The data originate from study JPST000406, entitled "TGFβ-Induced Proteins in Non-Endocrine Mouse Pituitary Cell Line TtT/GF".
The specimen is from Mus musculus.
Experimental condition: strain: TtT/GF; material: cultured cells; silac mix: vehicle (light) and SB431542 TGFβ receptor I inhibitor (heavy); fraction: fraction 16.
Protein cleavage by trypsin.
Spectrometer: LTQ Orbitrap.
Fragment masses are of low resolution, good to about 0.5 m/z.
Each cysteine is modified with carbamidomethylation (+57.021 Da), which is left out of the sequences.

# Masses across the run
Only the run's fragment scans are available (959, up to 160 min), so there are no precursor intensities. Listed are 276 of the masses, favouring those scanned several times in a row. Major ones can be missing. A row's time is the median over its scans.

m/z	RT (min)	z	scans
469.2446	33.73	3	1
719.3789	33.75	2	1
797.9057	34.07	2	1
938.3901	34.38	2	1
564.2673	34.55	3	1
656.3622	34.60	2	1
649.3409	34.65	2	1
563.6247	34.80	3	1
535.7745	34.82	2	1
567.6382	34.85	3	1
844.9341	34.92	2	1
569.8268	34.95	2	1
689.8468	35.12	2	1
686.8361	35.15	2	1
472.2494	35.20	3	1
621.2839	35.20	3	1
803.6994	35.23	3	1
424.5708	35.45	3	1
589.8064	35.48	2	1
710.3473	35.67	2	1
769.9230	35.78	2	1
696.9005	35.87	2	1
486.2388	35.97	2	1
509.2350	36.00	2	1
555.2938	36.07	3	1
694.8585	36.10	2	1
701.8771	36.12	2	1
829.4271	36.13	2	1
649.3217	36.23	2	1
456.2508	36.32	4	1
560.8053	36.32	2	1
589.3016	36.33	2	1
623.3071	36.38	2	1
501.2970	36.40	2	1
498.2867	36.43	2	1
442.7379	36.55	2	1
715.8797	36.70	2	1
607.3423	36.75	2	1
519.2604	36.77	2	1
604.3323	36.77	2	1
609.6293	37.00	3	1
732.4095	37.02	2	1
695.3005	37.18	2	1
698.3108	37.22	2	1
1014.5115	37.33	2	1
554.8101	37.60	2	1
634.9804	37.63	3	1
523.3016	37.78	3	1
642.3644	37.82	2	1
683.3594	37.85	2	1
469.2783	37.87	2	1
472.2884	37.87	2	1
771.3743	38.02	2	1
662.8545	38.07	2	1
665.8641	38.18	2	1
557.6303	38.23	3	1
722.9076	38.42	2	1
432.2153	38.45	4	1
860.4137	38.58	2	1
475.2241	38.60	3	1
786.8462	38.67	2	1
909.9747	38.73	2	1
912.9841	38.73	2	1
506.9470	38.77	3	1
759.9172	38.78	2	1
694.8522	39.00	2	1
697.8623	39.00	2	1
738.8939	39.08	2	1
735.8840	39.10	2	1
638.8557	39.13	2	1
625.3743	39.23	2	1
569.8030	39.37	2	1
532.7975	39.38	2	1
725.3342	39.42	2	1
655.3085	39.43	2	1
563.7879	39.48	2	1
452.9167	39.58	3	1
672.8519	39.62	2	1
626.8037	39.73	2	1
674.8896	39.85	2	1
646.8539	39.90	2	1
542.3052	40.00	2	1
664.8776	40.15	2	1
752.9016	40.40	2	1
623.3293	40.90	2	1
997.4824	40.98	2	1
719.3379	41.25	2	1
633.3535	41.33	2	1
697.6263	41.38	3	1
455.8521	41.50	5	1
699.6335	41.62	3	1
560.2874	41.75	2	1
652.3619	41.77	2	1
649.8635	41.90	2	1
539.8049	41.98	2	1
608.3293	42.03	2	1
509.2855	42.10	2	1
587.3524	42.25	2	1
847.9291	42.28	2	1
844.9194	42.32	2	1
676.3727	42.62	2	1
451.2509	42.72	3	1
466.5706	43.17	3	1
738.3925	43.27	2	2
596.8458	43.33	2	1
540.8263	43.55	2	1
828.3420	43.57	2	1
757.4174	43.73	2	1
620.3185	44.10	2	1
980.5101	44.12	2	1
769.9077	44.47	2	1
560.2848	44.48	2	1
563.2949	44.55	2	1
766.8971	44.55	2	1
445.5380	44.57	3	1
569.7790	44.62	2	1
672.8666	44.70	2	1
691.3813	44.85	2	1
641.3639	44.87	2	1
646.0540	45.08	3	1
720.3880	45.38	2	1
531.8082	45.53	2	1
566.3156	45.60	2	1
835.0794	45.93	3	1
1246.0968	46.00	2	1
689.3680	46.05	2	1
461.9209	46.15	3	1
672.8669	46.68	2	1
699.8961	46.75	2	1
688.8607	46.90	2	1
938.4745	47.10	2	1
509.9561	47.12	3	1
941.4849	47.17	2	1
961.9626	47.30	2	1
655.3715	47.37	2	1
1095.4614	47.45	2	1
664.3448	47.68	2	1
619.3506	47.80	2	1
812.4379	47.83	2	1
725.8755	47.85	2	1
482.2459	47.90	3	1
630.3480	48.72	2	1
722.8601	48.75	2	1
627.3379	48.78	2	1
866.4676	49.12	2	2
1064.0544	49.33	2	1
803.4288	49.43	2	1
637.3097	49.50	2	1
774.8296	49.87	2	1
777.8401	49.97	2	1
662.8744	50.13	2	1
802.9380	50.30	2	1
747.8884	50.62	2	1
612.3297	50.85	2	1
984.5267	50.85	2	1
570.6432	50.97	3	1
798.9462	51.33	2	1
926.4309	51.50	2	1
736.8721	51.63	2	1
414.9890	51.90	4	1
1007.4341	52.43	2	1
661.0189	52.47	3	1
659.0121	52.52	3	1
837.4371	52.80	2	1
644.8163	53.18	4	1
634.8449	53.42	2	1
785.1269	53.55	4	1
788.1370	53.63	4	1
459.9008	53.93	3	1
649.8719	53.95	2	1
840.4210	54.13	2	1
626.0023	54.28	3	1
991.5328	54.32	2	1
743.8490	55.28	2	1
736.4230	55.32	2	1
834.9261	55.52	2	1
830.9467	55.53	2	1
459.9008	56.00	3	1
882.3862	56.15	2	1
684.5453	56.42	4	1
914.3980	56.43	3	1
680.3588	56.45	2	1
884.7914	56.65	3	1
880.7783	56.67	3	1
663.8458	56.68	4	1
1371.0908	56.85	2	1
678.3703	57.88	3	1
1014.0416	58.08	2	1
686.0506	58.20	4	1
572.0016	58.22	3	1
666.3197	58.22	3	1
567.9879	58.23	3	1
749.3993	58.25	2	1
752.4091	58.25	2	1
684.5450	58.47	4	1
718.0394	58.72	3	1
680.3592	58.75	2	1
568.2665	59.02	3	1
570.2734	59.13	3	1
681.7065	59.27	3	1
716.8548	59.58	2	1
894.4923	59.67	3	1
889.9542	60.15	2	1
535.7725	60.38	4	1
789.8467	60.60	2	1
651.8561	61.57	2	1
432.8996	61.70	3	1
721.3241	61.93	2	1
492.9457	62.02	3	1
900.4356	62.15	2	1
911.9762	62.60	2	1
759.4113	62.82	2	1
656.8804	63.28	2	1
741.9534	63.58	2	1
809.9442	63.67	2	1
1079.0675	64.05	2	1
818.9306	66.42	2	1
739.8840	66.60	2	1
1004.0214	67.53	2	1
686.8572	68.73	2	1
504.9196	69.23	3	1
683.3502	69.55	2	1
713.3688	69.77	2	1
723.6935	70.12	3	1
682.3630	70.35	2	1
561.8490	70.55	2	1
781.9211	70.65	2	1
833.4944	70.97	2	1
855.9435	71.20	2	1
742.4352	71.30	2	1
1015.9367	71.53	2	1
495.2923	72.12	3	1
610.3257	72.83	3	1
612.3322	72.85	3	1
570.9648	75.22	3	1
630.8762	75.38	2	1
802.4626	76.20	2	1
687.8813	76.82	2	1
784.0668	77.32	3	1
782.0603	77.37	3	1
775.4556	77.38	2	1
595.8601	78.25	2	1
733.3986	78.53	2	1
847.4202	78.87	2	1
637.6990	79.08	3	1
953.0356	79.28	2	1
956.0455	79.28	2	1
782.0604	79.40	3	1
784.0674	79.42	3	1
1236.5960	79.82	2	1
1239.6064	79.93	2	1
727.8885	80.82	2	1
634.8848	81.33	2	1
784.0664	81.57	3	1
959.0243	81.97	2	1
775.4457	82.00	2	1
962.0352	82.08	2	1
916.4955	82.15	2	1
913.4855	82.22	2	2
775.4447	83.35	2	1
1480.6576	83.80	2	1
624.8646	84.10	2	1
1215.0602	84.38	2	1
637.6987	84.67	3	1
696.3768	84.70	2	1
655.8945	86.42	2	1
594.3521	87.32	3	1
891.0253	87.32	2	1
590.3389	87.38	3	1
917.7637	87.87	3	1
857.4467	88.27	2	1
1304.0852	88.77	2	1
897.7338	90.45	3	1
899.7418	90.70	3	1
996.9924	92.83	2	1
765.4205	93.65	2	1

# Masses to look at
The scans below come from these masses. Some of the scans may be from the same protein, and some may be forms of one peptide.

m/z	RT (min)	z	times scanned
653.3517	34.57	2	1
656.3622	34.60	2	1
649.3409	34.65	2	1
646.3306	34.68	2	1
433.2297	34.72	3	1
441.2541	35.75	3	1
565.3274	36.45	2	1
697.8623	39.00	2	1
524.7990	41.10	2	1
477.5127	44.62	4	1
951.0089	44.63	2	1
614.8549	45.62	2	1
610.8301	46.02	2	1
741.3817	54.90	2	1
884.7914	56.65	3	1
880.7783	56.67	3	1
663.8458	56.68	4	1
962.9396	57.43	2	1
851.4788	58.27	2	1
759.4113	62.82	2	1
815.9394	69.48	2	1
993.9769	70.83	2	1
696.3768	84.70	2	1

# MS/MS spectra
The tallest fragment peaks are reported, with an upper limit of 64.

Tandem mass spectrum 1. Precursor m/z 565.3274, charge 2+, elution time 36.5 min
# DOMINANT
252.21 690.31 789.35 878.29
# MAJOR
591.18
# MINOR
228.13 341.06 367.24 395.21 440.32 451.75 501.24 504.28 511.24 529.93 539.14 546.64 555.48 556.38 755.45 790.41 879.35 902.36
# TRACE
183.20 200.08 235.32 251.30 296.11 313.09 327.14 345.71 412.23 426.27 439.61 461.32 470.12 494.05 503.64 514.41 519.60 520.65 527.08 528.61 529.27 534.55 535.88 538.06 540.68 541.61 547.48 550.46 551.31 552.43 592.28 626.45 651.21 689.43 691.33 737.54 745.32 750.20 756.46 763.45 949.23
Ions assigned: 252.21 [y2] | 367.24 [y3] | 504.28 [y4] | 591.18 [y5] | 690.31 [y6] | 789.35 [y7] | 395.21 [y7++] | 902.36 [y8] | 451.75 [y8++] | 501.24 [y9++] | 228.13 [b3] | 341.06 [b4] | 440.32 [b5] | 626.45 [b7] | 763.45 [b8] | 878.29 [b9] | 745.32 [b8-H2O] | 200.08 [a3] | 313.09 [a4] | 412.23 [a5] | 556.38 [precursor-H2O++] | 592.28 [y5 13C] | 691.33 [y6 13C] | 790.41 [y7 13C] | 879.35 [b9 13C]
Possible sequences:
#1 GAVIVVSHDAR[Label:13C(6)], high

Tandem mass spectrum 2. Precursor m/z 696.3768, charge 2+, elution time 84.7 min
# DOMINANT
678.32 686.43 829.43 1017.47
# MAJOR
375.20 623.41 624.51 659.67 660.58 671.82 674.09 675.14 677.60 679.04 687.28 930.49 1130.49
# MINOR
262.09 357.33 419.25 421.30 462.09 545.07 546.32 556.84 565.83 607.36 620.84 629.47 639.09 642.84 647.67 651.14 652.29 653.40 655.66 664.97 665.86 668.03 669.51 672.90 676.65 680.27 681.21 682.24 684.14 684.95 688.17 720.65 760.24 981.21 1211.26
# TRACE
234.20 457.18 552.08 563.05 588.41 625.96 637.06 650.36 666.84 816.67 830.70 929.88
Ions assigned: 457.18 [y3] | 829.43 [y6] | 930.49 [y7] | 1017.47 [y8] | 1130.49 [y9] | 565.83 [y9++] | 262.09 [b2] | 375.20 [b3] | 462.09 [b4] | 556.84 [y9-H2O++] | 546.32 [b5-NH3] | 234.20 [a2]
Possible sequences:
#1 NFLSTPQFLYR[Label:13C(6)], high

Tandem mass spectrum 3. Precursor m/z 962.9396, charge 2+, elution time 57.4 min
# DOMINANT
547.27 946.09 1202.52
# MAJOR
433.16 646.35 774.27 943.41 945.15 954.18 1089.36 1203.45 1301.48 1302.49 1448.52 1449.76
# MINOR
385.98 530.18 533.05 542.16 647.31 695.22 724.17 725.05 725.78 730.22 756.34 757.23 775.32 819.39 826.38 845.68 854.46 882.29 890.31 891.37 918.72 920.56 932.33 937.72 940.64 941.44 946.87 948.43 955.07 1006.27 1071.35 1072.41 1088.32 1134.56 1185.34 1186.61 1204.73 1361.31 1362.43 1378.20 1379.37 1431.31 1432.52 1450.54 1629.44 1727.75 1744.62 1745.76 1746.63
Ions assigned: 433.16 [y3] | 547.27 [y4] | 646.35 [y5] | 774.27 [y6] | 1088.32 [y8] | 1202.52 [y9] | 1301.48 [y10] | 1448.52 [y11] | 725.05 [y11++] | 854.46 [y13++] | 1629.44 [b13] | 1744.62 [b14] | 530.18 [y4-NH3] | 756.34 [y6-H2O] | 757.23 [y6-NH3] | 943.41 [y7-NH3] | 1071.35 [y8-NH3] | 819.39 [b7-H2O] | 948.43 [b8-NH3] | 1727.75 [b14-NH3] | 695.22 [a6] | 954.18 [precursor-H2O++] | 647.31 [y5 13C] | 775.32 [y6 13C] | 1203.45 [y9 13C] | 1302.49 [y10 13C]
Possible sequences:
#1 GCCVFVNQWQVNHDR[Label:13C(6)], high

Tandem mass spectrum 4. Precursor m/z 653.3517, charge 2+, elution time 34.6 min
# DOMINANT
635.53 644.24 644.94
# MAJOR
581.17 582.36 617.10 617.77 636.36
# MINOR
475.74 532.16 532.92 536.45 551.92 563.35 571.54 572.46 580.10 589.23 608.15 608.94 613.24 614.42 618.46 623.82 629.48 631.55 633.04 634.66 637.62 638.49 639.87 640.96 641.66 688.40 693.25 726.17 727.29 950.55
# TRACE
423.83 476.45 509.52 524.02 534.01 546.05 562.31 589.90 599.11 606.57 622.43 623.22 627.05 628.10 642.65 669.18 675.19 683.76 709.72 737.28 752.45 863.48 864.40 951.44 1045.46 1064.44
Ions assigned: 613.24 [y6] | 863.48 [y8] | 950.55 [y9] | 532.16 [y10++] | 693.25 [b6] | 562.31 [b5-H2O] | 644.24 [precursor-H2O++] | 951.44 [y9 13C]
Possible sequences:
#1 EIISHISQHGGK, high

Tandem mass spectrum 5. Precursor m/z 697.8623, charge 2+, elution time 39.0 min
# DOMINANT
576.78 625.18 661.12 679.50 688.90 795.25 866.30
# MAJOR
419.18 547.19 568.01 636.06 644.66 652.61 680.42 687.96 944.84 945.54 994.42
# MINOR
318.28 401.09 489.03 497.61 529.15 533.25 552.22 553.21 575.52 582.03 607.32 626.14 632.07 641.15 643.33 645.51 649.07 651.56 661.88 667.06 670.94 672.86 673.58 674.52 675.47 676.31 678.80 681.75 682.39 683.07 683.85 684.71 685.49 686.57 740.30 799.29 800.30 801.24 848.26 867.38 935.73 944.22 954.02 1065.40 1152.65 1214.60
Ions assigned: 318.28 [y2] | 419.18 [y3] | 547.19 [y4] | 795.25 [y6] | 866.30 [y7] | 994.42 [y8] | 497.61 [y8++] | 1065.40 [y9] | 533.25 [y9++] | 576.78 [y10++] | 641.15 [y11++] | 1214.60 [b11] | 688.90 [precursor-H2O++] | 867.38 [y7 13C]
Possible sequences:
#1 LESAQATFQTHR[Label:13C(6)], high

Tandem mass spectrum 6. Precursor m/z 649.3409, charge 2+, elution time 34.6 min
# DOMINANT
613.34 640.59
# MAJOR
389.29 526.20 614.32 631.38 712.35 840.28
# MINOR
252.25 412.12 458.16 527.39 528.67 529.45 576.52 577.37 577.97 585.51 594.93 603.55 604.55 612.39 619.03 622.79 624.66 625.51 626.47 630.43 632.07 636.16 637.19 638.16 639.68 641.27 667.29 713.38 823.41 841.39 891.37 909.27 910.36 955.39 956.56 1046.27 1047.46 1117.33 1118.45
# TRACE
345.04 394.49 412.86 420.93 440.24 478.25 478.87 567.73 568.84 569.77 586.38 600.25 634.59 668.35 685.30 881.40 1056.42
Ions assigned: 252.25 [y2] | 389.29 [y3] | 526.20 [y4] | 613.34 [y5] | 712.35 [y6] | 840.28 [y7] | 955.39 [y8] | 478.25 [y8++] | 1056.42 [y9] | 528.67 [y9++] | 585.51 [y10++] | 458.16 [b5] | 685.30 [b7] | 909.27 [b9] | 1046.27 [b10] | 1117.33 [b11] | 823.41 [y7-NH3] | 440.24 [b5-H2O] | 667.29 [b7-H2O] | 891.37 [b9-H2O] | 881.40 [a9] | 640.59 [precursor-H2O++] | 527.39 [y4 13C] | 614.32 [y5 13C] | 713.38 [y6 13C] | 841.39 [y7 13C] | 956.56 [y8 13C] | 1047.46 [b10 13C]
Possible sequences:
#1 AGLTDQVSHHAR[Label:13C(6)], high

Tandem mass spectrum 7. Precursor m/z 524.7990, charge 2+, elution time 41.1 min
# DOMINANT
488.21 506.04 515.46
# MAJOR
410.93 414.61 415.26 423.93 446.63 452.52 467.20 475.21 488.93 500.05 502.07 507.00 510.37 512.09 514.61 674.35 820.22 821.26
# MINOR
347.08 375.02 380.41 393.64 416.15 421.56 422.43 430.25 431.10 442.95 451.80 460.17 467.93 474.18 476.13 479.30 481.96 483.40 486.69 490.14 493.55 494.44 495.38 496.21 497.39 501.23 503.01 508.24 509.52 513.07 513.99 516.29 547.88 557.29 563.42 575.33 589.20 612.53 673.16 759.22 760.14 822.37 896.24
Ions assigned: 460.17 [y4] | 575.33 [y5] | 674.35 [y6] | 821.26 [y7] | 375.02 [b4] | 474.18 [b5] | 589.20 [b6] | 759.22 [b8] | 896.24 [b9] | 557.29 [y5-H2O] | 347.08 [a4] | 515.46 [precursor-H2O++] | 760.14 [b8 13C] | 822.37 [y7 13C]
Possible sequences:
#1 VGAFVDAVHK[Label:13C(6)], high

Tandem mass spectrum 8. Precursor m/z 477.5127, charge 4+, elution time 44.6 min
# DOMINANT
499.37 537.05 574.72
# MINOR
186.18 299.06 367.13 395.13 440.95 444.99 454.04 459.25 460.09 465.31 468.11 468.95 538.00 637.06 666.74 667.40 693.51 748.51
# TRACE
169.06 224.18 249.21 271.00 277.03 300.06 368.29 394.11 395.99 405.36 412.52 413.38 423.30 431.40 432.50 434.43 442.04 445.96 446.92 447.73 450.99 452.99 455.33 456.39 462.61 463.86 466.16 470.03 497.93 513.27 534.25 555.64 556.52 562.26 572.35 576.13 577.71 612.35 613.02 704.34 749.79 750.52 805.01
Ions assigned: 224.18 [y2] | 666.74 [y13++] | 444.99 [y13+++] | 748.51 [y14++] | 499.37 [y14+++] | 805.01 [y15++] | 537.05 [y15+++] | 574.72 [y16+++] | 186.18 [b2] | 299.06 [b3] | 169.06 [b2-NH3] | 271.00 [a3]
Possible sequences:
#1 ANIIYPGHGPVIHNAEAK[Label:13C(6)], high

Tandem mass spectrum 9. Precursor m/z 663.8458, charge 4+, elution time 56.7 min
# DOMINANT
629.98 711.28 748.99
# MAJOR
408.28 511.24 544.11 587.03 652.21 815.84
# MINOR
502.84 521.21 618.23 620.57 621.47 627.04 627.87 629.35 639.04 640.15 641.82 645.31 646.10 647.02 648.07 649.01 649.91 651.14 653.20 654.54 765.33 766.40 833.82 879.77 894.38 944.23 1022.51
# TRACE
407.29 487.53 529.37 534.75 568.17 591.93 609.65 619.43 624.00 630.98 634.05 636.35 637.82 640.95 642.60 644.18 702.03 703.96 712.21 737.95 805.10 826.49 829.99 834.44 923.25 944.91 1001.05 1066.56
Ions assigned: 408.28 [y4] | 521.21 [y5] | 652.21 [y6] | 765.33 [y7] | 894.38 [y8] | 1022.51 [y9] | 645.31 [b13++] | 766.40 [b16++] | 815.84 [b17++] | 544.11 [b17+++] | 587.03 [b18+++] | 944.23 [b19++] | 629.98 [b19+++] | 711.28 [b21+++] | 748.99 [b22+++] | 511.24 [b16+++ or b10++] | 653.20 [y6 13C]
Possible sequences:
#1 GR[Label:13C(6)]PAPGFHHGDGPGNAVQEIMIPASK[Label:13C(6)], high

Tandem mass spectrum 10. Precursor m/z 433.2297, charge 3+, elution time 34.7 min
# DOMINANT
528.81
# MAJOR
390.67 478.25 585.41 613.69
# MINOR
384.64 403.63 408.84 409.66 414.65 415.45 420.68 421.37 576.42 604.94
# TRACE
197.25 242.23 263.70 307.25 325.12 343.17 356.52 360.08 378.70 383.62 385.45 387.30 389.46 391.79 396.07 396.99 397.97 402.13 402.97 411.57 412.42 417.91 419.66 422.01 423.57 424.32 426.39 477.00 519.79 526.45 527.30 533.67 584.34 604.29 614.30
The same neutral mass as scan 6, in a different charge state and at about the same time. Recurring here: that scan's y8++, y9++ and y10++.
Ions assigned: 307.25 [y5++] | 420.68 [y7++] | 478.25 [y8++] | 528.81 [y9++] | 585.41 [y10++] | 390.67 [y10+++] | 613.69 [y11++] | 576.42 [y10-H2O++] | 604.94 [y11-H2O++]
Possible sequences:
#1 AGLTDQVSHHAR[Label:13C(6)], high

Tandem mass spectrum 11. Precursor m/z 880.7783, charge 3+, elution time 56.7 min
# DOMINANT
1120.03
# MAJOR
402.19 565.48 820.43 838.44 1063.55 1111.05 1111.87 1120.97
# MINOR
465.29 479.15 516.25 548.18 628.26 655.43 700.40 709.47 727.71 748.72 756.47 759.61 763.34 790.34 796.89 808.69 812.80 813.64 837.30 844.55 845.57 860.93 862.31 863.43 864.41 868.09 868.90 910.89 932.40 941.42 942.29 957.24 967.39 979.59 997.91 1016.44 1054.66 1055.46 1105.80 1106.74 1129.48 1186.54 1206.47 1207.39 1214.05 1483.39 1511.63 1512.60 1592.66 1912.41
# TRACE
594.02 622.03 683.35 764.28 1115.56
Ions assigned: 402.19 [y4] | 759.61 [y7] | 1016.44 [y9] | 1115.56 [y10] | 1511.63 [y15] | 756.47 [y15++] | 910.89 [y18++] | 979.59 [y19++] | 1214.05 [y24++] | 683.35 [b7] | 820.43 [b8] | 957.24 [b9] | 1129.48 [b11] | 565.48 [b11++] | 763.34 [b16++] | 812.80 [b17++] | 941.42 [b19++] | 997.91 [b20++] | 1063.55 [b21++] | 709.47 [b21+++] | 1120.03 [b22++] | 868.09 [b18-H2O++] | 932.40 [b19-H2O++] | 1054.66 [b21-H2O++] | 1111.05 [b22-H2O++] | 727.71 [b15++ or y14++] | 1512.60 [y15 13C]
Possible sequences:
#1 GRPAPGFHHGDGPGNAVQEIMIPASK, high

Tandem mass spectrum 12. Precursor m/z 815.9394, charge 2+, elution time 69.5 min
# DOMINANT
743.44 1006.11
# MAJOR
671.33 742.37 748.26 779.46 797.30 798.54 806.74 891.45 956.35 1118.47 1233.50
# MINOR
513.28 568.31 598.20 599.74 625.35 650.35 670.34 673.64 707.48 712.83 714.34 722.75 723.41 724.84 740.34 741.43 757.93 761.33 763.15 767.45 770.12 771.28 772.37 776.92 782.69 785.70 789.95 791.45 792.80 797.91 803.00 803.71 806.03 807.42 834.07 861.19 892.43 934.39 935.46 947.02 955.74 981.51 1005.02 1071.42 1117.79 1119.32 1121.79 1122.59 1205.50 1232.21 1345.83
Ions assigned: 513.28 [y4] | 650.35 [y5] | 763.15 [y6] | 891.45 [y7] | 1006.11 [y8] | 1233.50 [y10] | 625.35 [b6] | 740.34 [b7] | 981.51 [b9] | 1118.47 [b10] | 1205.50 [b11] | 723.41 [y12++ or b7-NH3] | 806.74 [precursor-H2O++] | 741.43 [b7 13C] | 892.43 [y7 13C]
Possible sequences:
#1 GQVINLDQLHSSWK[Label:13C(6)], high

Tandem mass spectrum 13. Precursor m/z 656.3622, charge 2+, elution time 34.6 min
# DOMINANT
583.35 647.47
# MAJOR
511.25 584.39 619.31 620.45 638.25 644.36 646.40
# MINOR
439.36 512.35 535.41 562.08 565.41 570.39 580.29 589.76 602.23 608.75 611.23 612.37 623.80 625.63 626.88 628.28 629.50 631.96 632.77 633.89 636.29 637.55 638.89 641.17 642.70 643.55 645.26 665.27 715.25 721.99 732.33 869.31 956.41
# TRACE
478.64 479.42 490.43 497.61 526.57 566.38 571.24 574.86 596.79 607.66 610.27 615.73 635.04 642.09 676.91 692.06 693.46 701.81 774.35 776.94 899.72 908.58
Relative to scan 4, this peptide measures about 6.02 Da heavier. The peaks in common include that scan's b6. Shifted by that mass: scan 4's y6 to 619.31, y9 to 956.41.
Ions assigned: 619.31 [y6] | 732.33 [y7] | 956.41 [y9] | 580.29 [b5] | 693.46 [b6] | 908.58 [b8] | 647.47 [precursor-H2O++]
Possible sequences:
#1 EIISHISQHGGK[Label:13C(6)], high

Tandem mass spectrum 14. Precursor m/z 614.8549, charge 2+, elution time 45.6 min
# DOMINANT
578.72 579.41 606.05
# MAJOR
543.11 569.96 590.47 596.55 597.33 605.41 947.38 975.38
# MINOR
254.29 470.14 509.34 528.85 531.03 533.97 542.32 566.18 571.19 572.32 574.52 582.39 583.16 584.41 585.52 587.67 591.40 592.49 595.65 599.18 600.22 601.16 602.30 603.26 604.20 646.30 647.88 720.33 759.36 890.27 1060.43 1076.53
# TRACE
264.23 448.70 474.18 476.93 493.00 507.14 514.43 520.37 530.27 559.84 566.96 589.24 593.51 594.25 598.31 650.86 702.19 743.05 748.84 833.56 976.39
Ions assigned: 470.14 [y4] | 583.16 [y5] | 720.33 [y6] | 890.27 [y8] | 947.38 [y9] | 474.18 [y9++] | 1060.43 [y10] | 531.03 [y10++] | 579.41 [y11++] | 646.30 [b7] | 759.36 [b8] | 975.38 [b10] | 1076.53 [b11] | 566.18 [y5-NH3] | 702.19 [y6-H2O] | 606.05 [precursor-H2O++] | 976.39 [b10 13C]
Possible sequences:
#1 APLGGIHISETK[Label:13C(6)], high

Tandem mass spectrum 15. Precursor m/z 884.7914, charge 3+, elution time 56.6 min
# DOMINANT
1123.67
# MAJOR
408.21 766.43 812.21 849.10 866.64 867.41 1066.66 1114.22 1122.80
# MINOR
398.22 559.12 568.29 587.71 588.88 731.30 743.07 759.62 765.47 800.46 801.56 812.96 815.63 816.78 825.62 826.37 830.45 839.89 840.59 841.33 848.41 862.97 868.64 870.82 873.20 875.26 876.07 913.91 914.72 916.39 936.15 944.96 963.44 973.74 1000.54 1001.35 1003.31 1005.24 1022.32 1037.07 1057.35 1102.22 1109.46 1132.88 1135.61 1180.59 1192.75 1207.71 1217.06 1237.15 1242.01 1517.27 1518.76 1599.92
Same neutral mass as scan 9, at another charge and at about the same time. Shared peaks include scan 9's b16++, y4 and y7.
Ions assigned: 408.21 [y4] | 765.47 [y7] | 759.62 [y15++] | 913.91 [y18++] | 1217.06 [y24++] | 826.37 [b8] | 963.44 [b9] | 1135.61 [b11] | 568.29 [b11++] | 766.43 [b16++] | 1001.35 [b20++] | 1066.66 [b21++] | 1122.80 [b22++] | 1114.22 [b22-H2O++]
Possible sequences:
#1 GR[Label:13C(6)]PAPGFHHGDGPGNAVQEIMIPASK[Label:13C(6)], high

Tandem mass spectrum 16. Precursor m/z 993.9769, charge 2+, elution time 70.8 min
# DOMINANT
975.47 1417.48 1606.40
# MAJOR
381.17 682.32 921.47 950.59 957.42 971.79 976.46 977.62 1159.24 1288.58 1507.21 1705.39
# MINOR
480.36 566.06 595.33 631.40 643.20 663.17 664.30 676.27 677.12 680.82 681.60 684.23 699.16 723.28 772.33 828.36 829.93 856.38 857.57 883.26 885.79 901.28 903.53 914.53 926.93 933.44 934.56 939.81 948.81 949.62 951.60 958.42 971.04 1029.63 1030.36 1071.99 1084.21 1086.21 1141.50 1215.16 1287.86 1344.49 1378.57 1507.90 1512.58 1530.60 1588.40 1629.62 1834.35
Ions assigned: 381.17 [y3] | 480.36 [y4] | 643.20 [y5] | 772.33 [y6] | 901.28 [y7] | 1030.36 [y8] | 1159.24 [y9] | 1288.58 [y10] | 1417.48 [y11] | 1530.60 [y12] | 1629.62 [y13] | 699.16 [b6] | 828.36 [b7] | 957.42 [b8] | 1086.21 [b9] | 1215.16 [b10] | 1344.49 [b11] | 1606.40 [b13] | 1705.39 [b14] | 883.26 [y7-H2O] | 1512.58 [y12-H2O] | 1588.40 [b13-H2O] | 958.42 [b8 13C]
Possible sequences:
#1 VEEVLEEEEEEYVVEK[Label:13C(6)], high

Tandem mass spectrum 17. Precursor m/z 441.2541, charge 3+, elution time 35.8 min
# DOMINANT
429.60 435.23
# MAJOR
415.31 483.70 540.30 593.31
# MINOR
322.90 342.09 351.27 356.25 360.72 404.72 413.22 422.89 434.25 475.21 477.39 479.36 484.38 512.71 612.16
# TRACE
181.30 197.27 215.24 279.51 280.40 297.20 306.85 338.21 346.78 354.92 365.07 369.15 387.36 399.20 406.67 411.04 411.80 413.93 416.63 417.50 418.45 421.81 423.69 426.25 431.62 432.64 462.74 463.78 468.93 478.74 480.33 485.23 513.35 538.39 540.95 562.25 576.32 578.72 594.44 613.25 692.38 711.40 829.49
Ions assigned: 181.30 [y1] | 351.27 [y3] | 479.36 [y4] | 593.31 [y5] | 297.20 [y5++] | 692.38 [y6] | 346.78 [y6++] | 829.49 [y7] | 415.31 [y7++] | 483.70 [y8++] | 540.30 [y9++] | 360.72 [y9+++] | 356.25 [b3] | 413.22 [b7-H2O++] | 477.39 [b8-H2O++] | 215.24 [a2] | 435.23 [precursor-H2O+++] | 480.33 [y4 13C] | 594.44 [y5 13C]
Possible sequences:
#1 EILHHVNQAVR[Label:13C(6)], high

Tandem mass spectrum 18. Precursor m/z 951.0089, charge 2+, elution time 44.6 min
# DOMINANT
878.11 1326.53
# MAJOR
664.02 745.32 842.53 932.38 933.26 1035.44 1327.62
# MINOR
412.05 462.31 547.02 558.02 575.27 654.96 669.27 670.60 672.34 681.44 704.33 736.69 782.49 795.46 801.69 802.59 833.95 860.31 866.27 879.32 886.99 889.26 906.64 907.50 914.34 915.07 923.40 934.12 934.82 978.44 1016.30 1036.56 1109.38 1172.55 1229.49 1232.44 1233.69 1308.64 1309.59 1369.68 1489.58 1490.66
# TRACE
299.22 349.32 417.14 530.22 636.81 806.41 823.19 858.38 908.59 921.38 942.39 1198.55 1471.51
Against scan 8, the neutral mass is about 6.02 Da lighter. Shared peaks include scan 8's b3. Moved by the same mass, divided by the ion's charge: that scan's y13++ to 664.02, y14++ to 745.32.
Ions assigned: 669.27 [y6] | 782.49 [y7] | 978.44 [y9] | 1035.44 [y10] | 1172.55 [y11] | 1229.49 [y12] | 1326.53 [y13] | 664.02 [y13++] | 1489.58 [y14] | 745.32 [y14++] | 858.38 [y16++] | 299.22 [b3] | 412.05 [b4] | 575.27 [b5] | 672.34 [b6] | 866.27 [b8] | 923.40 [b9] | 1232.44 [b12] | 1369.68 [b13] | 842.53 [b16++] | 878.11 [b17++] | 1308.64 [y13-H2O] | 1471.51 [y14-H2O] | 558.02 [b5-NH3] | 654.96 [y13-H2O++ or b6-NH3] | 1036.56 [y10 13C] | 1309.59 [y13-H2O 13C] | 1327.62 [y13 13C] | 1490.66 [y14 13C]
Possible sequences:
#1 ANIIYPGHGPVIHNAEAK, high

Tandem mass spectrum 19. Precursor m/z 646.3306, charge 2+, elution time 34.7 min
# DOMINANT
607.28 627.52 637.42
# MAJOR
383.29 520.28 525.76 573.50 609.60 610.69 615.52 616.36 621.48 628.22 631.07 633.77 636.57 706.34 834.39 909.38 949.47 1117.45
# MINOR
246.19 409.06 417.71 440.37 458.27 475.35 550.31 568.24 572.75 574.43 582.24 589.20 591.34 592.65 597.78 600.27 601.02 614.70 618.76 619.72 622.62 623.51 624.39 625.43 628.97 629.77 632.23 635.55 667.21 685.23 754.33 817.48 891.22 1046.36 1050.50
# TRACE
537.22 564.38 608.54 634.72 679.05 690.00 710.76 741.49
Against scan 6, this peptide measures about 6.02 Da lighter. Recurring here: scan 6's b5, b7, b9, b10 and b11. Moved by the same mass: scan 6's y2 to 246.19, y3 to 383.29, y4 to 520.28, y5 to 607.28, y6 to 706.34.
Ions assigned: 246.19 [y2] | 383.29 [y3] | 520.28 [y4] | 607.28 [y5] | 706.34 [y6] | 834.39 [y7] | 417.71 [y7++] | 949.47 [y8] | 475.35 [y8++] | 1050.50 [y9] | 525.76 [y9++] | 582.24 [y10++] | 458.27 [b5] | 685.23 [b7] | 909.38 [b9] | 1046.36 [b10] | 1117.45 [b11] | 589.20 [y5-H2O] | 568.24 [b6-H2O] | 754.33 [b8-H2O] | 637.42 [precursor-H2O++]
Possible sequences:
#1 AGLTDQVSHHAR, high

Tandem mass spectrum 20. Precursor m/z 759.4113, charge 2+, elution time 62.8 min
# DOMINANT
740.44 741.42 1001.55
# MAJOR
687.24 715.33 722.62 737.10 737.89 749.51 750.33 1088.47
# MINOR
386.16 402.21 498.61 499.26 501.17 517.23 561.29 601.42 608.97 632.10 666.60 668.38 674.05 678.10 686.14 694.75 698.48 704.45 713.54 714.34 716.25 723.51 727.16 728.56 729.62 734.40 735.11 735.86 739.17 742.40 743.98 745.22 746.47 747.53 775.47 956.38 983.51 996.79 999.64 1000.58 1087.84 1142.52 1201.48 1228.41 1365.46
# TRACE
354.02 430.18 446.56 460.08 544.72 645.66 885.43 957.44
Ions assigned: 460.08 [y4] | 561.29 [y5] | 775.47 [y7] | 1001.55 [y9] | 501.17 [y9++] | 1088.47 [y10] | 544.72 [y10++] | 1201.48 [y11] | 601.42 [y11++] | 430.18 [b5] | 517.23 [b6] | 1228.41 [b13] | 1365.46 [b14] | 386.16 [y3-NH3] | 983.51 [y9-H2O] | 499.26 [b6-H2O] | 402.21 [a5] | 750.33 [precursor-H2O++]
Possible sequences:
#1 AGGMLSPETLTGIHK[Label:13C(6)], high

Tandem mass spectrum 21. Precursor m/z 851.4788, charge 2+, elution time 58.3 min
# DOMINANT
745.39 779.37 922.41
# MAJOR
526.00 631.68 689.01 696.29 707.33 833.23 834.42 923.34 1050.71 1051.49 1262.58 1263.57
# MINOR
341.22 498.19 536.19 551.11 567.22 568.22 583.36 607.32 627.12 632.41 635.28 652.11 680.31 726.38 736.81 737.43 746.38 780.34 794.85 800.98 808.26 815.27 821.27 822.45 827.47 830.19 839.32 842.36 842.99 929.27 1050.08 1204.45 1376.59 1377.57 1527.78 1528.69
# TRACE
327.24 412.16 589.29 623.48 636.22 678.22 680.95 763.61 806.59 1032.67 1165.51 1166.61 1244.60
Ions assigned: 498.19 [y3] | 627.12 [y4] | 726.38 [y5] | 922.41 [y7] | 1050.71 [y8] | 526.00 [y8++] | 1165.51 [y9] | 583.36 [y9++] | 1262.58 [y10] | 631.68 [y10++] | 1376.59 [y11] | 689.01 [y11++] | 745.39 [y12++] | 794.85 [y13++] | 1527.78 [b13] | 808.26 [y6-NH3] | 1244.60 [y10-H2O] | 635.28 [b6-NH3] | 412.16 [a4] | 842.36 [precursor-H2O++] | 923.34 [y7 13C] | 1263.57 [y10 13C] | 1528.69 [b13 13C]
Possible sequences:
#1 IVLNPDKPVVEWHR, high

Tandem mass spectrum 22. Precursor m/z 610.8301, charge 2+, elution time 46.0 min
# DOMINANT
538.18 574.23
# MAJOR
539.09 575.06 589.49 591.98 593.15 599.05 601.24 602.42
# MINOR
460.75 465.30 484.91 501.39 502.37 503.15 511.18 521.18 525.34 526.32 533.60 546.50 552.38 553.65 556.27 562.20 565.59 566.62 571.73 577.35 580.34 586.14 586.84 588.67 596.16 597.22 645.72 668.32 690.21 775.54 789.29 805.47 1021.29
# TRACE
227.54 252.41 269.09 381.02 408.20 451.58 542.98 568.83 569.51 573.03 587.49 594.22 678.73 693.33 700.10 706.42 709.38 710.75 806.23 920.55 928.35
Ions assigned: 408.20 [y3] | 668.32 [y5] | 805.47 [y6] | 511.18 [y8++] | 502.37 [y8-H2O++] | 269.09 [b3-H2O]
Possible sequences:
#1 AQSEHFINLR[Label:13C(6)], medium

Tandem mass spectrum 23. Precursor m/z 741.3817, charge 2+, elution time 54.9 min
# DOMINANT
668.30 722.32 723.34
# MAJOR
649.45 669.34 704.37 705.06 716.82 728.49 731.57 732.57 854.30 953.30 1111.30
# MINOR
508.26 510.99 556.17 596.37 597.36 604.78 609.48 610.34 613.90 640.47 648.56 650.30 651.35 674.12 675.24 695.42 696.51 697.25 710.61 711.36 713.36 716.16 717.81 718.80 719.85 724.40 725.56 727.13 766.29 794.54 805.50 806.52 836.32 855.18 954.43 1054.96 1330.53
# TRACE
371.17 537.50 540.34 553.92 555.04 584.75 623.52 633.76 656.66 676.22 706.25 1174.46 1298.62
Ions assigned: 508.26 [y4] | 723.34 [y6] | 854.30 [y7] | 953.30 [y8] | 1111.30 [y10] | 556.17 [y10++] | 613.90 [y11++] | 649.45 [y12++] | 371.17 [b4] | 836.32 [y7-H2O] | 510.99 [b6-H2O] | 1174.46 [b12-H2O] | 732.57 [precursor-H2O++] | 724.40 [y6 13C] | 954.43 [y8 13C]
Possible sequences:
#1 LAADGTVMNTFAHK[Label:13C(6)], high

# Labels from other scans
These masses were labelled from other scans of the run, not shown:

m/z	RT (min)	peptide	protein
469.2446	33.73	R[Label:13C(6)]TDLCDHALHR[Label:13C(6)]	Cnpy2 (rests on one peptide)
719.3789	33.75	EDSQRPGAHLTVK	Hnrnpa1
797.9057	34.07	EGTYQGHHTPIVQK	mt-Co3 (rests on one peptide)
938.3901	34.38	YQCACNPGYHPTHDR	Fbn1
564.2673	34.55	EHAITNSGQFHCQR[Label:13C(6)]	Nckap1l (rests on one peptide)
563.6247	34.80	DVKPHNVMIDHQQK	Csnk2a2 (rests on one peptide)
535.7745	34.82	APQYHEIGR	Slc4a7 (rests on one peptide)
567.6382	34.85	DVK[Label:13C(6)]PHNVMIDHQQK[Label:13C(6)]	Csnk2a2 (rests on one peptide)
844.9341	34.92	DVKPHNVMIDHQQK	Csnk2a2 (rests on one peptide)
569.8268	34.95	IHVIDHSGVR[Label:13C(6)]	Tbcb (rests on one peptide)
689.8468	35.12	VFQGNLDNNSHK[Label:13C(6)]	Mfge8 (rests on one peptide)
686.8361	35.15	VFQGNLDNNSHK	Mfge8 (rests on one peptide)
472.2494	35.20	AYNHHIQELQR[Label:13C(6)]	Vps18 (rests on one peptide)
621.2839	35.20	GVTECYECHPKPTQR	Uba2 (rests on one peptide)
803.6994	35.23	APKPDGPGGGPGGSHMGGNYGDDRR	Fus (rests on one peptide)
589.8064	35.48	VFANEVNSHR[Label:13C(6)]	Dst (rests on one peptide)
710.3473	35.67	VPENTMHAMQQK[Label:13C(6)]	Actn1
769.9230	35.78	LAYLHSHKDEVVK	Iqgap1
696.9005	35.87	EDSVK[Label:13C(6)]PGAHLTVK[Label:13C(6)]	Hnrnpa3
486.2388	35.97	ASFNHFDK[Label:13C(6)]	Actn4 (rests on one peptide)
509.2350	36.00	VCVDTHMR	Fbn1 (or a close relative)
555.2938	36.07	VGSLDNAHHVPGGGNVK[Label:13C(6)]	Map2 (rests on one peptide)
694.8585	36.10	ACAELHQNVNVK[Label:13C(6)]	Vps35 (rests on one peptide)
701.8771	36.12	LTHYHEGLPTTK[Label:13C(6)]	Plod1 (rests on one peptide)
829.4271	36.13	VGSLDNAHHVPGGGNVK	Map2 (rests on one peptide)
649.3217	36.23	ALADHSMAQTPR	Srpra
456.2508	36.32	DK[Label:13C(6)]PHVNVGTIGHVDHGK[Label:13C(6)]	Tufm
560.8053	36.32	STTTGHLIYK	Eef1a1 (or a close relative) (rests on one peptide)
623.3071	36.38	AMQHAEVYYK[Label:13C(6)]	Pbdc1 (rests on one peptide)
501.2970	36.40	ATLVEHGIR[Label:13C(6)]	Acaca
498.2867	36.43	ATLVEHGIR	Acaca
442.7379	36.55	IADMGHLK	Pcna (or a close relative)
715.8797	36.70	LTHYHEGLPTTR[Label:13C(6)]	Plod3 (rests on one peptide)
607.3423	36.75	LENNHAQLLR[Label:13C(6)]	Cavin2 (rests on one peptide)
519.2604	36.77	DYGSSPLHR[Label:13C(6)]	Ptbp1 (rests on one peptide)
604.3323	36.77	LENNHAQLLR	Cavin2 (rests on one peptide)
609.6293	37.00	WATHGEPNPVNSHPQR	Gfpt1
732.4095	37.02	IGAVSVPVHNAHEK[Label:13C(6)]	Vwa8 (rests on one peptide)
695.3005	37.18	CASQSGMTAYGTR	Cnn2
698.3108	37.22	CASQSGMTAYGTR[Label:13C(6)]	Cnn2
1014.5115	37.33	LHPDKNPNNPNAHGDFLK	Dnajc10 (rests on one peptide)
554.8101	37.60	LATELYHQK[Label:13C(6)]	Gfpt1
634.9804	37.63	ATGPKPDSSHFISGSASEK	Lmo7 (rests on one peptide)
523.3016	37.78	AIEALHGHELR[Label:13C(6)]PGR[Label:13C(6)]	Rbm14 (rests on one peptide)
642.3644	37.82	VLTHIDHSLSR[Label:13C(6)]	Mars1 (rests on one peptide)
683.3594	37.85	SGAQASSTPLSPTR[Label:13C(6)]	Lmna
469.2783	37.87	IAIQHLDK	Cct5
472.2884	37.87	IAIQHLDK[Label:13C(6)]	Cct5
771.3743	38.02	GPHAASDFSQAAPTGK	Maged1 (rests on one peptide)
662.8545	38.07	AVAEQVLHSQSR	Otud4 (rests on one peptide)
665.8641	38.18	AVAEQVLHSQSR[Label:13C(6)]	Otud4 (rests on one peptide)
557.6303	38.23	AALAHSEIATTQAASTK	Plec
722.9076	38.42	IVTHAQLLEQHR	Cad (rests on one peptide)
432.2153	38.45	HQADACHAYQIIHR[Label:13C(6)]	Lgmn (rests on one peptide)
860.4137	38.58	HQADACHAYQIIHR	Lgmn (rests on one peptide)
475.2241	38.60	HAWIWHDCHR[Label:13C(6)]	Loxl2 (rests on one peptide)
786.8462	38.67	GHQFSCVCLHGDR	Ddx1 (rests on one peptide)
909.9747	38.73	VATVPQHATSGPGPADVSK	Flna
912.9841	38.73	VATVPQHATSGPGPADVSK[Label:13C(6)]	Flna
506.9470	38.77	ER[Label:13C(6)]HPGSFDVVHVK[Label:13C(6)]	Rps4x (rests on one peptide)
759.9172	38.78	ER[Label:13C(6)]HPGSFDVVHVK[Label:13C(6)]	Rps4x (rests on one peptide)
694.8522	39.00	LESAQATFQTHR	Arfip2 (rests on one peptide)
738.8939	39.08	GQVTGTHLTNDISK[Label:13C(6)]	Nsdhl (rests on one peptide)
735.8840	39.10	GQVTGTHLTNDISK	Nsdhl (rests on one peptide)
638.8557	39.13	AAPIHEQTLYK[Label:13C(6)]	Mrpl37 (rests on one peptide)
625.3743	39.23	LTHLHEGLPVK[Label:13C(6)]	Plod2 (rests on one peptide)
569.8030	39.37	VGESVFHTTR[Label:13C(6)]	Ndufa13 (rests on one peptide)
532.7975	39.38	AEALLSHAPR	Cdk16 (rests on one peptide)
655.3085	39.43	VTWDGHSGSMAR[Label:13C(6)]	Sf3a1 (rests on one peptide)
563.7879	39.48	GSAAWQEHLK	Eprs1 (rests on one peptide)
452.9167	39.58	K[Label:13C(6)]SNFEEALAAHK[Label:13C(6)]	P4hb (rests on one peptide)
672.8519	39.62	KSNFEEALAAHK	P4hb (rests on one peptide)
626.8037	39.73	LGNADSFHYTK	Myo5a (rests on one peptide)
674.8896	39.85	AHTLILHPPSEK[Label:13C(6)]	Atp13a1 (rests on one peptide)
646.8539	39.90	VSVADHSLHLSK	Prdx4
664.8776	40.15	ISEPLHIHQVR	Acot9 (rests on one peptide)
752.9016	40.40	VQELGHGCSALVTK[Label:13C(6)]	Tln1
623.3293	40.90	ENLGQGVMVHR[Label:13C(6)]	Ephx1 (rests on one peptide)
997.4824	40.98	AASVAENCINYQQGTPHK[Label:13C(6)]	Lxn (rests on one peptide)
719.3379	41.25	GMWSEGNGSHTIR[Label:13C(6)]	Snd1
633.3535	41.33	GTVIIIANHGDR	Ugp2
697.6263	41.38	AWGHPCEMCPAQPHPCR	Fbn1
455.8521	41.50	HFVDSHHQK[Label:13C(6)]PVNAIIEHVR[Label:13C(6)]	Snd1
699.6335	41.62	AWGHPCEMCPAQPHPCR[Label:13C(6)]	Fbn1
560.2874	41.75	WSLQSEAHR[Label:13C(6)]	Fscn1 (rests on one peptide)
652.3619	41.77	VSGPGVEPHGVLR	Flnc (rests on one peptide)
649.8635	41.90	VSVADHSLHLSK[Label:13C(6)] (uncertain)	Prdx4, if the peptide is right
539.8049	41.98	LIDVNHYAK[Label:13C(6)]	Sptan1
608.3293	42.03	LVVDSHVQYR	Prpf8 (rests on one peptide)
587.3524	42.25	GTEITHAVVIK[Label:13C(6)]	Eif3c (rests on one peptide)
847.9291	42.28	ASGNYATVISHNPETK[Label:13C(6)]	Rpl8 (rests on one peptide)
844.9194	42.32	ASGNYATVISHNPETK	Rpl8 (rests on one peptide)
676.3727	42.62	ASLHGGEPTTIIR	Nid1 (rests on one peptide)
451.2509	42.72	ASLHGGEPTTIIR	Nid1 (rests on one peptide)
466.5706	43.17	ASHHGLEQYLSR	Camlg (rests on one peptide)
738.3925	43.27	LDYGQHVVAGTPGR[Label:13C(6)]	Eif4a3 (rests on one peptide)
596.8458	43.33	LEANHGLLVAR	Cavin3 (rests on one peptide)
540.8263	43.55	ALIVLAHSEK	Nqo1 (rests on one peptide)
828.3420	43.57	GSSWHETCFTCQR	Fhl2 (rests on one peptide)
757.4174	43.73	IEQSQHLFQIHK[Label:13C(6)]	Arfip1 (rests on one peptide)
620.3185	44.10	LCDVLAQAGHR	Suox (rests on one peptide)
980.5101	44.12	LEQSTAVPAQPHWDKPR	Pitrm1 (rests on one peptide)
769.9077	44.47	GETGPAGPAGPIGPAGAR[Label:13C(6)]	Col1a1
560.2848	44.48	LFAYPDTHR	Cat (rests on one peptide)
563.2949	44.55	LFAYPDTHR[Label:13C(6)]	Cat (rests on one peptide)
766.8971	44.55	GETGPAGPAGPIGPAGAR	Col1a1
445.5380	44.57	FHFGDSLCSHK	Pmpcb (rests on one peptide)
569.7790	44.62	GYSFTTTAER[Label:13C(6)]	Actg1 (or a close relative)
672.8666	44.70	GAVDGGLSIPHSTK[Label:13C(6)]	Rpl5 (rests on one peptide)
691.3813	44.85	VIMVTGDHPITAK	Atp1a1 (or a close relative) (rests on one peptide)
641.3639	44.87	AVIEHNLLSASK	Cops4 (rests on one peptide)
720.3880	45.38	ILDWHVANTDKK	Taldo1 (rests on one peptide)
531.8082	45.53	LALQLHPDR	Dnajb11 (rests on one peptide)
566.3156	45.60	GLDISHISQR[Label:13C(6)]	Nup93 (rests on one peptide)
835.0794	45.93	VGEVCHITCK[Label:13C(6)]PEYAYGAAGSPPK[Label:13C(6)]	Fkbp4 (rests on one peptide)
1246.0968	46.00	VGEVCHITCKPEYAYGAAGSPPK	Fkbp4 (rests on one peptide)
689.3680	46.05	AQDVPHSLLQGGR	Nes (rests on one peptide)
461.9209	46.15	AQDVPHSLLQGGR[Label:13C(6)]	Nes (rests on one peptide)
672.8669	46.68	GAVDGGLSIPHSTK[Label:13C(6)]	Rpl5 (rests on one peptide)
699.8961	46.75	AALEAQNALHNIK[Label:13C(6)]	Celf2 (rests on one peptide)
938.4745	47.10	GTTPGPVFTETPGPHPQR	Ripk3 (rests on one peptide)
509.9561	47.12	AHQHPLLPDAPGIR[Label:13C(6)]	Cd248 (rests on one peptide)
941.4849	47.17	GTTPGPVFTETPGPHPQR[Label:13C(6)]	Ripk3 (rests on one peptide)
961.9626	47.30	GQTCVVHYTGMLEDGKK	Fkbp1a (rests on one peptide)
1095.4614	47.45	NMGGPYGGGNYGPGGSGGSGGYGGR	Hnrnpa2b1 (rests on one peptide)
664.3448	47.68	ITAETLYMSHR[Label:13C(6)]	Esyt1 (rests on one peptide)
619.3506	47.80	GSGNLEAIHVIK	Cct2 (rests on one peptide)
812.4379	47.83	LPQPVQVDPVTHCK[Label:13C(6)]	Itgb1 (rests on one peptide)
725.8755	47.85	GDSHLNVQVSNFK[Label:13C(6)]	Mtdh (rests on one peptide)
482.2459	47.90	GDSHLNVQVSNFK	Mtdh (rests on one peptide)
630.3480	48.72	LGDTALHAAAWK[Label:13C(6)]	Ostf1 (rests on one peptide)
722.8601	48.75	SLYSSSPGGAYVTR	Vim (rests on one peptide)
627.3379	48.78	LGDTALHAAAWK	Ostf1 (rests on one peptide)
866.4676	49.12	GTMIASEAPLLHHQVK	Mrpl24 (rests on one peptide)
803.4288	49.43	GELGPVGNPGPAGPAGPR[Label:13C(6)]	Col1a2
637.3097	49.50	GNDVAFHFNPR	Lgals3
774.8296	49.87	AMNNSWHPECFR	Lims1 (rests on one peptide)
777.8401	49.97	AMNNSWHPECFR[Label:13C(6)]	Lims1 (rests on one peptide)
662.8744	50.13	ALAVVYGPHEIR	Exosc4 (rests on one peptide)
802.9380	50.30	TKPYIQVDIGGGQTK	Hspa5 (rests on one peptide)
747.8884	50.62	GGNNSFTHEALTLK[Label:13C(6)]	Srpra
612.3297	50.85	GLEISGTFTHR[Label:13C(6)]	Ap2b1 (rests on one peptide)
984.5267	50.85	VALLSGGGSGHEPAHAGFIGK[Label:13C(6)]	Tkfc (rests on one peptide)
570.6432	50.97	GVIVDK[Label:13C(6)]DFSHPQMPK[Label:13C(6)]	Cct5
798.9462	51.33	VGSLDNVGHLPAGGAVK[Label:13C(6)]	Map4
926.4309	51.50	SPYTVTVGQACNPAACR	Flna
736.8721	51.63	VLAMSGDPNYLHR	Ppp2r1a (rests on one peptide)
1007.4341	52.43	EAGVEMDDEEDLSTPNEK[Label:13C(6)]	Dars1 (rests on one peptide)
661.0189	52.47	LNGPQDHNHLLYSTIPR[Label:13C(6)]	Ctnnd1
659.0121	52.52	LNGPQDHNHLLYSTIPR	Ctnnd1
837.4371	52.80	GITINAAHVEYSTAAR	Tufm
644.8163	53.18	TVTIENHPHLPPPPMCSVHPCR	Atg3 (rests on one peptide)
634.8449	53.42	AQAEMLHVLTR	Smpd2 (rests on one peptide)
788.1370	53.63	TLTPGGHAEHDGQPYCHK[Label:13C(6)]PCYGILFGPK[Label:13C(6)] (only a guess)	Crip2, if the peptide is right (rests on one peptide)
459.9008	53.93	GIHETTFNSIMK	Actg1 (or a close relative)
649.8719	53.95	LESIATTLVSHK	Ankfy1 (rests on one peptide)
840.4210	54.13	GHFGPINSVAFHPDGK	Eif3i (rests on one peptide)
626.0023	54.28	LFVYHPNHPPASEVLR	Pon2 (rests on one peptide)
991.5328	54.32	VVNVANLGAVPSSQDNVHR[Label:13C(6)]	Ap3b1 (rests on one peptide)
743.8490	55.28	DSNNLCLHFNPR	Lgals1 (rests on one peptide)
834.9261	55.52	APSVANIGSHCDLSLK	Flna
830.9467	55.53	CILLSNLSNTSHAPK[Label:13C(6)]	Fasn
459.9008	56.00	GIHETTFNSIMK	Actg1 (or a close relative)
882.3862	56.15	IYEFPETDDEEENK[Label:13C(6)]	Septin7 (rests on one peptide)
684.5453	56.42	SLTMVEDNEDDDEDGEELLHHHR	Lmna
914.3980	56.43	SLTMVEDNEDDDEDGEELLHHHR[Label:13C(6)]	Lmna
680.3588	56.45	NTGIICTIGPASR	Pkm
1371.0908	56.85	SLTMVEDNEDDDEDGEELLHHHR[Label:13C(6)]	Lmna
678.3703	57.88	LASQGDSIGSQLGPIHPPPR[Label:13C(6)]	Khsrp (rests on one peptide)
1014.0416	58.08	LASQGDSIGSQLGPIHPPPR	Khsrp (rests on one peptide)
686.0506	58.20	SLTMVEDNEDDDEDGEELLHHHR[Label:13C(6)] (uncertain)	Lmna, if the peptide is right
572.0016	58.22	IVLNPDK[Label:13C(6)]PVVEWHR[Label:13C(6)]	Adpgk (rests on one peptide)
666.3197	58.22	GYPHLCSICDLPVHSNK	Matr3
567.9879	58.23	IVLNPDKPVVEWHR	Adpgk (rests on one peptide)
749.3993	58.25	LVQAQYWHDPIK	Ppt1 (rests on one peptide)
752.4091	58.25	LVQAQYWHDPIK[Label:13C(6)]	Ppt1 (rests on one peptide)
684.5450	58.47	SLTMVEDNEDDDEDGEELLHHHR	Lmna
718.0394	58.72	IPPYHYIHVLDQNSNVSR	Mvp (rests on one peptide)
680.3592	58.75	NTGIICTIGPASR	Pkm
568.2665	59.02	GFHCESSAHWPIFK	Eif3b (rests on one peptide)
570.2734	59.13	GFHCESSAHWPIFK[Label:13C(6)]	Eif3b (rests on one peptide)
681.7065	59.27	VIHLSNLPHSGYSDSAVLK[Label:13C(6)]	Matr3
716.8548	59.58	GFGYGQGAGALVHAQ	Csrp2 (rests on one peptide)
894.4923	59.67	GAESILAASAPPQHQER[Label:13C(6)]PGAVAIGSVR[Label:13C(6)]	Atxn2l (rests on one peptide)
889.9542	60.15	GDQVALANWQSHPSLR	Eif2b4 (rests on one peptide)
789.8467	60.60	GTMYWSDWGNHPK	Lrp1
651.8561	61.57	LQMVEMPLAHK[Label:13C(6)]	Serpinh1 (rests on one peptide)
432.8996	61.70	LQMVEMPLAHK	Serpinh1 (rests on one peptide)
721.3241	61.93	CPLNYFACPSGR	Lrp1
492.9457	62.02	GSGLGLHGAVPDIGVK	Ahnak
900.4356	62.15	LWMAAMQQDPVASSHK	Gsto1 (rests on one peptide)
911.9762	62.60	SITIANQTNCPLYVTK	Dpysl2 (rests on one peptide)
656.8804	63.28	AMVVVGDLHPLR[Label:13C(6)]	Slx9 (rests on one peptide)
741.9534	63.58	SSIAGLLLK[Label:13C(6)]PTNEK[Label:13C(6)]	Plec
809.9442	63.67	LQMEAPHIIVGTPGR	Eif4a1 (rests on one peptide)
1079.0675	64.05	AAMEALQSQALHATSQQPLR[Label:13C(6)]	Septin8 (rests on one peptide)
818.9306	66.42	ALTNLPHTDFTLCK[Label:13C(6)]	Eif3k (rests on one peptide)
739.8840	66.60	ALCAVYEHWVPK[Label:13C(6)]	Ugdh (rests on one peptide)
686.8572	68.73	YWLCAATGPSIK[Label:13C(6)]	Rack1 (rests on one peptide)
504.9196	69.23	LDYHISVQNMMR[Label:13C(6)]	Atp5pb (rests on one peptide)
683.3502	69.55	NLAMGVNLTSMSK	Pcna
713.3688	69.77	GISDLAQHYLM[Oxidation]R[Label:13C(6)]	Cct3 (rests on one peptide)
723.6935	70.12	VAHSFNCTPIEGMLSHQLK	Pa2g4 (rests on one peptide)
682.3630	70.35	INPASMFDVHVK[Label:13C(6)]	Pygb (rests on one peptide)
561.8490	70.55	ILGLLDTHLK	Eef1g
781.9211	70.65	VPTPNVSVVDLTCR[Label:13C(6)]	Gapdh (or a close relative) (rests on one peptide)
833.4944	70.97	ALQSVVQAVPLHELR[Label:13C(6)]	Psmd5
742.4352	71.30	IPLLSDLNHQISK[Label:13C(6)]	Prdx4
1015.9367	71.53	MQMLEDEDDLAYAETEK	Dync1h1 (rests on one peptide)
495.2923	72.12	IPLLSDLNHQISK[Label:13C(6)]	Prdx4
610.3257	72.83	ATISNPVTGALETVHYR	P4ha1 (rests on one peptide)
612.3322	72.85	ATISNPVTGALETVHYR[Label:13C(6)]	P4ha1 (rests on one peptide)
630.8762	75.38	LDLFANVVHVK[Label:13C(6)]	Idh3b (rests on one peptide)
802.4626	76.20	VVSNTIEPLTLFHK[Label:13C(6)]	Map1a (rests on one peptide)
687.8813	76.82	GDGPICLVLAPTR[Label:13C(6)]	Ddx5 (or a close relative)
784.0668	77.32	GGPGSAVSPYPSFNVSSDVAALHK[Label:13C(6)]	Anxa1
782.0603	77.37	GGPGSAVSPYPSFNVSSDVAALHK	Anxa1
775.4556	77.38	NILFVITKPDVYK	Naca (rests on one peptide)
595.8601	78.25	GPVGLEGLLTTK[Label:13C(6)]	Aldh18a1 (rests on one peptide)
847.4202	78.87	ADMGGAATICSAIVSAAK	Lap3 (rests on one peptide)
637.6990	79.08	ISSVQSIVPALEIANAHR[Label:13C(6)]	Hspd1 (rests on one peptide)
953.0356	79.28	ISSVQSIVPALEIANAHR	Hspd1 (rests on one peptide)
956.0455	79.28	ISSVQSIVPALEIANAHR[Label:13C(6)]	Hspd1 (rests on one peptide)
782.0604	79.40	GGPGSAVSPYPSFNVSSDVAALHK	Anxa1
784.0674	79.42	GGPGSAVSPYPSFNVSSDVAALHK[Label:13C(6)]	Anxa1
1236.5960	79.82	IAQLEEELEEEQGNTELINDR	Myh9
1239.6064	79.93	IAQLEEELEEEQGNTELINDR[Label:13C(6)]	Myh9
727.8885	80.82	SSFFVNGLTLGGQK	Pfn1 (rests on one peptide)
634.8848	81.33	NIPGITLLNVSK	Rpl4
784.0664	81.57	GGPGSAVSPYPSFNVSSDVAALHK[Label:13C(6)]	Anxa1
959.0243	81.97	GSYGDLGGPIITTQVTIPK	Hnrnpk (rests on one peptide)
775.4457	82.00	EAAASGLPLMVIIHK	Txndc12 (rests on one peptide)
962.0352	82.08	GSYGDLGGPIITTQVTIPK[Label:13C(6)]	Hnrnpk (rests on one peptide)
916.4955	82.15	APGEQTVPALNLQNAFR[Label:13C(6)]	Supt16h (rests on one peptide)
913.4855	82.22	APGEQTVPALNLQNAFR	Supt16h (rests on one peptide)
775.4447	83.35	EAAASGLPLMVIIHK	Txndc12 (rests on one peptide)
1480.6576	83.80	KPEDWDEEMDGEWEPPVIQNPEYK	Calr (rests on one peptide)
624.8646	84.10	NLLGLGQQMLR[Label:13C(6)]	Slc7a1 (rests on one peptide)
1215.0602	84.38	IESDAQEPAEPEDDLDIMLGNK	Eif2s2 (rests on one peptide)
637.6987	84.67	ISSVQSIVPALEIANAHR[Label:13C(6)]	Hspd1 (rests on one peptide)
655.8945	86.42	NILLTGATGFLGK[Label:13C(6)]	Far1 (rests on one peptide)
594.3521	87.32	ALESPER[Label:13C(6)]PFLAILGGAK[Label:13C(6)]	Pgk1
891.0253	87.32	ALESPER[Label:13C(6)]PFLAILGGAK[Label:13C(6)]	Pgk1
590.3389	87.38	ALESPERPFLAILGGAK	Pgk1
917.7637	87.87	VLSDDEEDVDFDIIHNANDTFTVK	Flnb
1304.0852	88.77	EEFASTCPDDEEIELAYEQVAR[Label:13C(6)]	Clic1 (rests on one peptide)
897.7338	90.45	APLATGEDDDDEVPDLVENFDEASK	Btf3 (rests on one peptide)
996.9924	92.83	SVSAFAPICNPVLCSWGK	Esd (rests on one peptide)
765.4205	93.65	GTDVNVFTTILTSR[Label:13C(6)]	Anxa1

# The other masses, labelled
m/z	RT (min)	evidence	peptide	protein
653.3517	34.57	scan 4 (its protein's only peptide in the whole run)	EIISHISQHGGK	Smchd1 (rests on one peptide)
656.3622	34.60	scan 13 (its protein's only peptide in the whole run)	EIISHISQHGGK[Label:13C(6)]	Smchd1 (rests on one peptide)
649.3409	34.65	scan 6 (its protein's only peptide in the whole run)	AGLTDQVSHHAR[Label:13C(6)]	Atl2 (rests on one peptide)
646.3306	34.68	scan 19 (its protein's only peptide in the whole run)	AGLTDQVSHHAR	Atl2 (rests on one peptide)
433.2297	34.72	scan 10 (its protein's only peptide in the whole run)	AGLTDQVSHHAR[Label:13C(6)]	Atl2 (rests on one peptide)
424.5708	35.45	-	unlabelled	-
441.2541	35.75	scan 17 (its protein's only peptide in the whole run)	EILHHVNQAVR[Label:13C(6)]	Arhgef1 (rests on one peptide)
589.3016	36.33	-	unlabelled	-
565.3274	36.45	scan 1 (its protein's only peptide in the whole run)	GAVIVVSHDAR[Label:13C(6)]	Abcf1 (rests on one peptide)
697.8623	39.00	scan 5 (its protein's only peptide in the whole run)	LESAQATFQTHR[Label:13C(6)]	Arfip2 (rests on one peptide)
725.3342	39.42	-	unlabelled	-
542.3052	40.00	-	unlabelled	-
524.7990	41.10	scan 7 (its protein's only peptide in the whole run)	VGAFVDAVHK[Label:13C(6)]	Urod (rests on one peptide)
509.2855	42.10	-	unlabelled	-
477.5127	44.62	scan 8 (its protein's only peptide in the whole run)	ANIIYPGHGPVIHNAEAK[Label:13C(6)]	Lactb2 (rests on one peptide)
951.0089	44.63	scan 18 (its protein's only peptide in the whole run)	ANIIYPGHGPVIHNAEAK	Lactb2 (rests on one peptide)
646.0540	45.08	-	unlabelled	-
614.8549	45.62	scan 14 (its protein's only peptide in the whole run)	APLGGIHISETK[Label:13C(6)]	Dip2a (rests on one peptide)
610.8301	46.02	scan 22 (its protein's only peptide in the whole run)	AQSEHFINLR[Label:13C(6)] (uncertain)	Capn1, if the peptide is right (rests on one peptide)
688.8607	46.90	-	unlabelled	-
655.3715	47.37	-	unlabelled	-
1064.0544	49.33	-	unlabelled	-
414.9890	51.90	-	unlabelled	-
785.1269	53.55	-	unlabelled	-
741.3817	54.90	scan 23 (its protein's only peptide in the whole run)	LAADGTVMNTFAHK[Label:13C(6)]	Hspb7 (rests on one peptide)
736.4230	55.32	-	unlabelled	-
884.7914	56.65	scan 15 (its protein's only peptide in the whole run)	GR[Label:13C(6)]PAPGFHHGDGPGNAVQEIMIPASK[Label:13C(6)]	Fubp1 (rests on one peptide)
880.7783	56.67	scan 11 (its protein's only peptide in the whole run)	GRPAPGFHHGDGPGNAVQEIMIPASK	Fubp1 (rests on one peptide)
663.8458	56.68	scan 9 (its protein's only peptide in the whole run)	GR[Label:13C(6)]PAPGFHHGDGPGNAVQEIMIPASK[Label:13C(6)]	Fubp1 (rests on one peptide)
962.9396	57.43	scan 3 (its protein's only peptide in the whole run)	GCCVFVNQWQVNHDR[Label:13C(6)]	Cyp1a1 (rests on one peptide)
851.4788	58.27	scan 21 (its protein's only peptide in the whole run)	IVLNPDKPVVEWHR	Adpgk (rests on one peptide)
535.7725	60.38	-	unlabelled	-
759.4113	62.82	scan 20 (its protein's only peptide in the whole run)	AGGMLSPETLTGIHK[Label:13C(6)]	Ifi47 (rests on one peptide)
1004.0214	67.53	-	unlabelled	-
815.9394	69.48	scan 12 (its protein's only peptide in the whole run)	GQVINLDQLHSSWK[Label:13C(6)]	Fam91a1 (rests on one peptide)
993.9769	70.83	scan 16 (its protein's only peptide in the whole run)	VEEVLEEEEEEYVVEK[Label:13C(6)]	Cbx1 (rests on one peptide)
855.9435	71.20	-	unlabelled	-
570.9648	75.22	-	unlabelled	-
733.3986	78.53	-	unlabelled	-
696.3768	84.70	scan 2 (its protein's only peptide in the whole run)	NFLSTPQFLYR[Label:13C(6)]	Derl1 (rests on one peptide)
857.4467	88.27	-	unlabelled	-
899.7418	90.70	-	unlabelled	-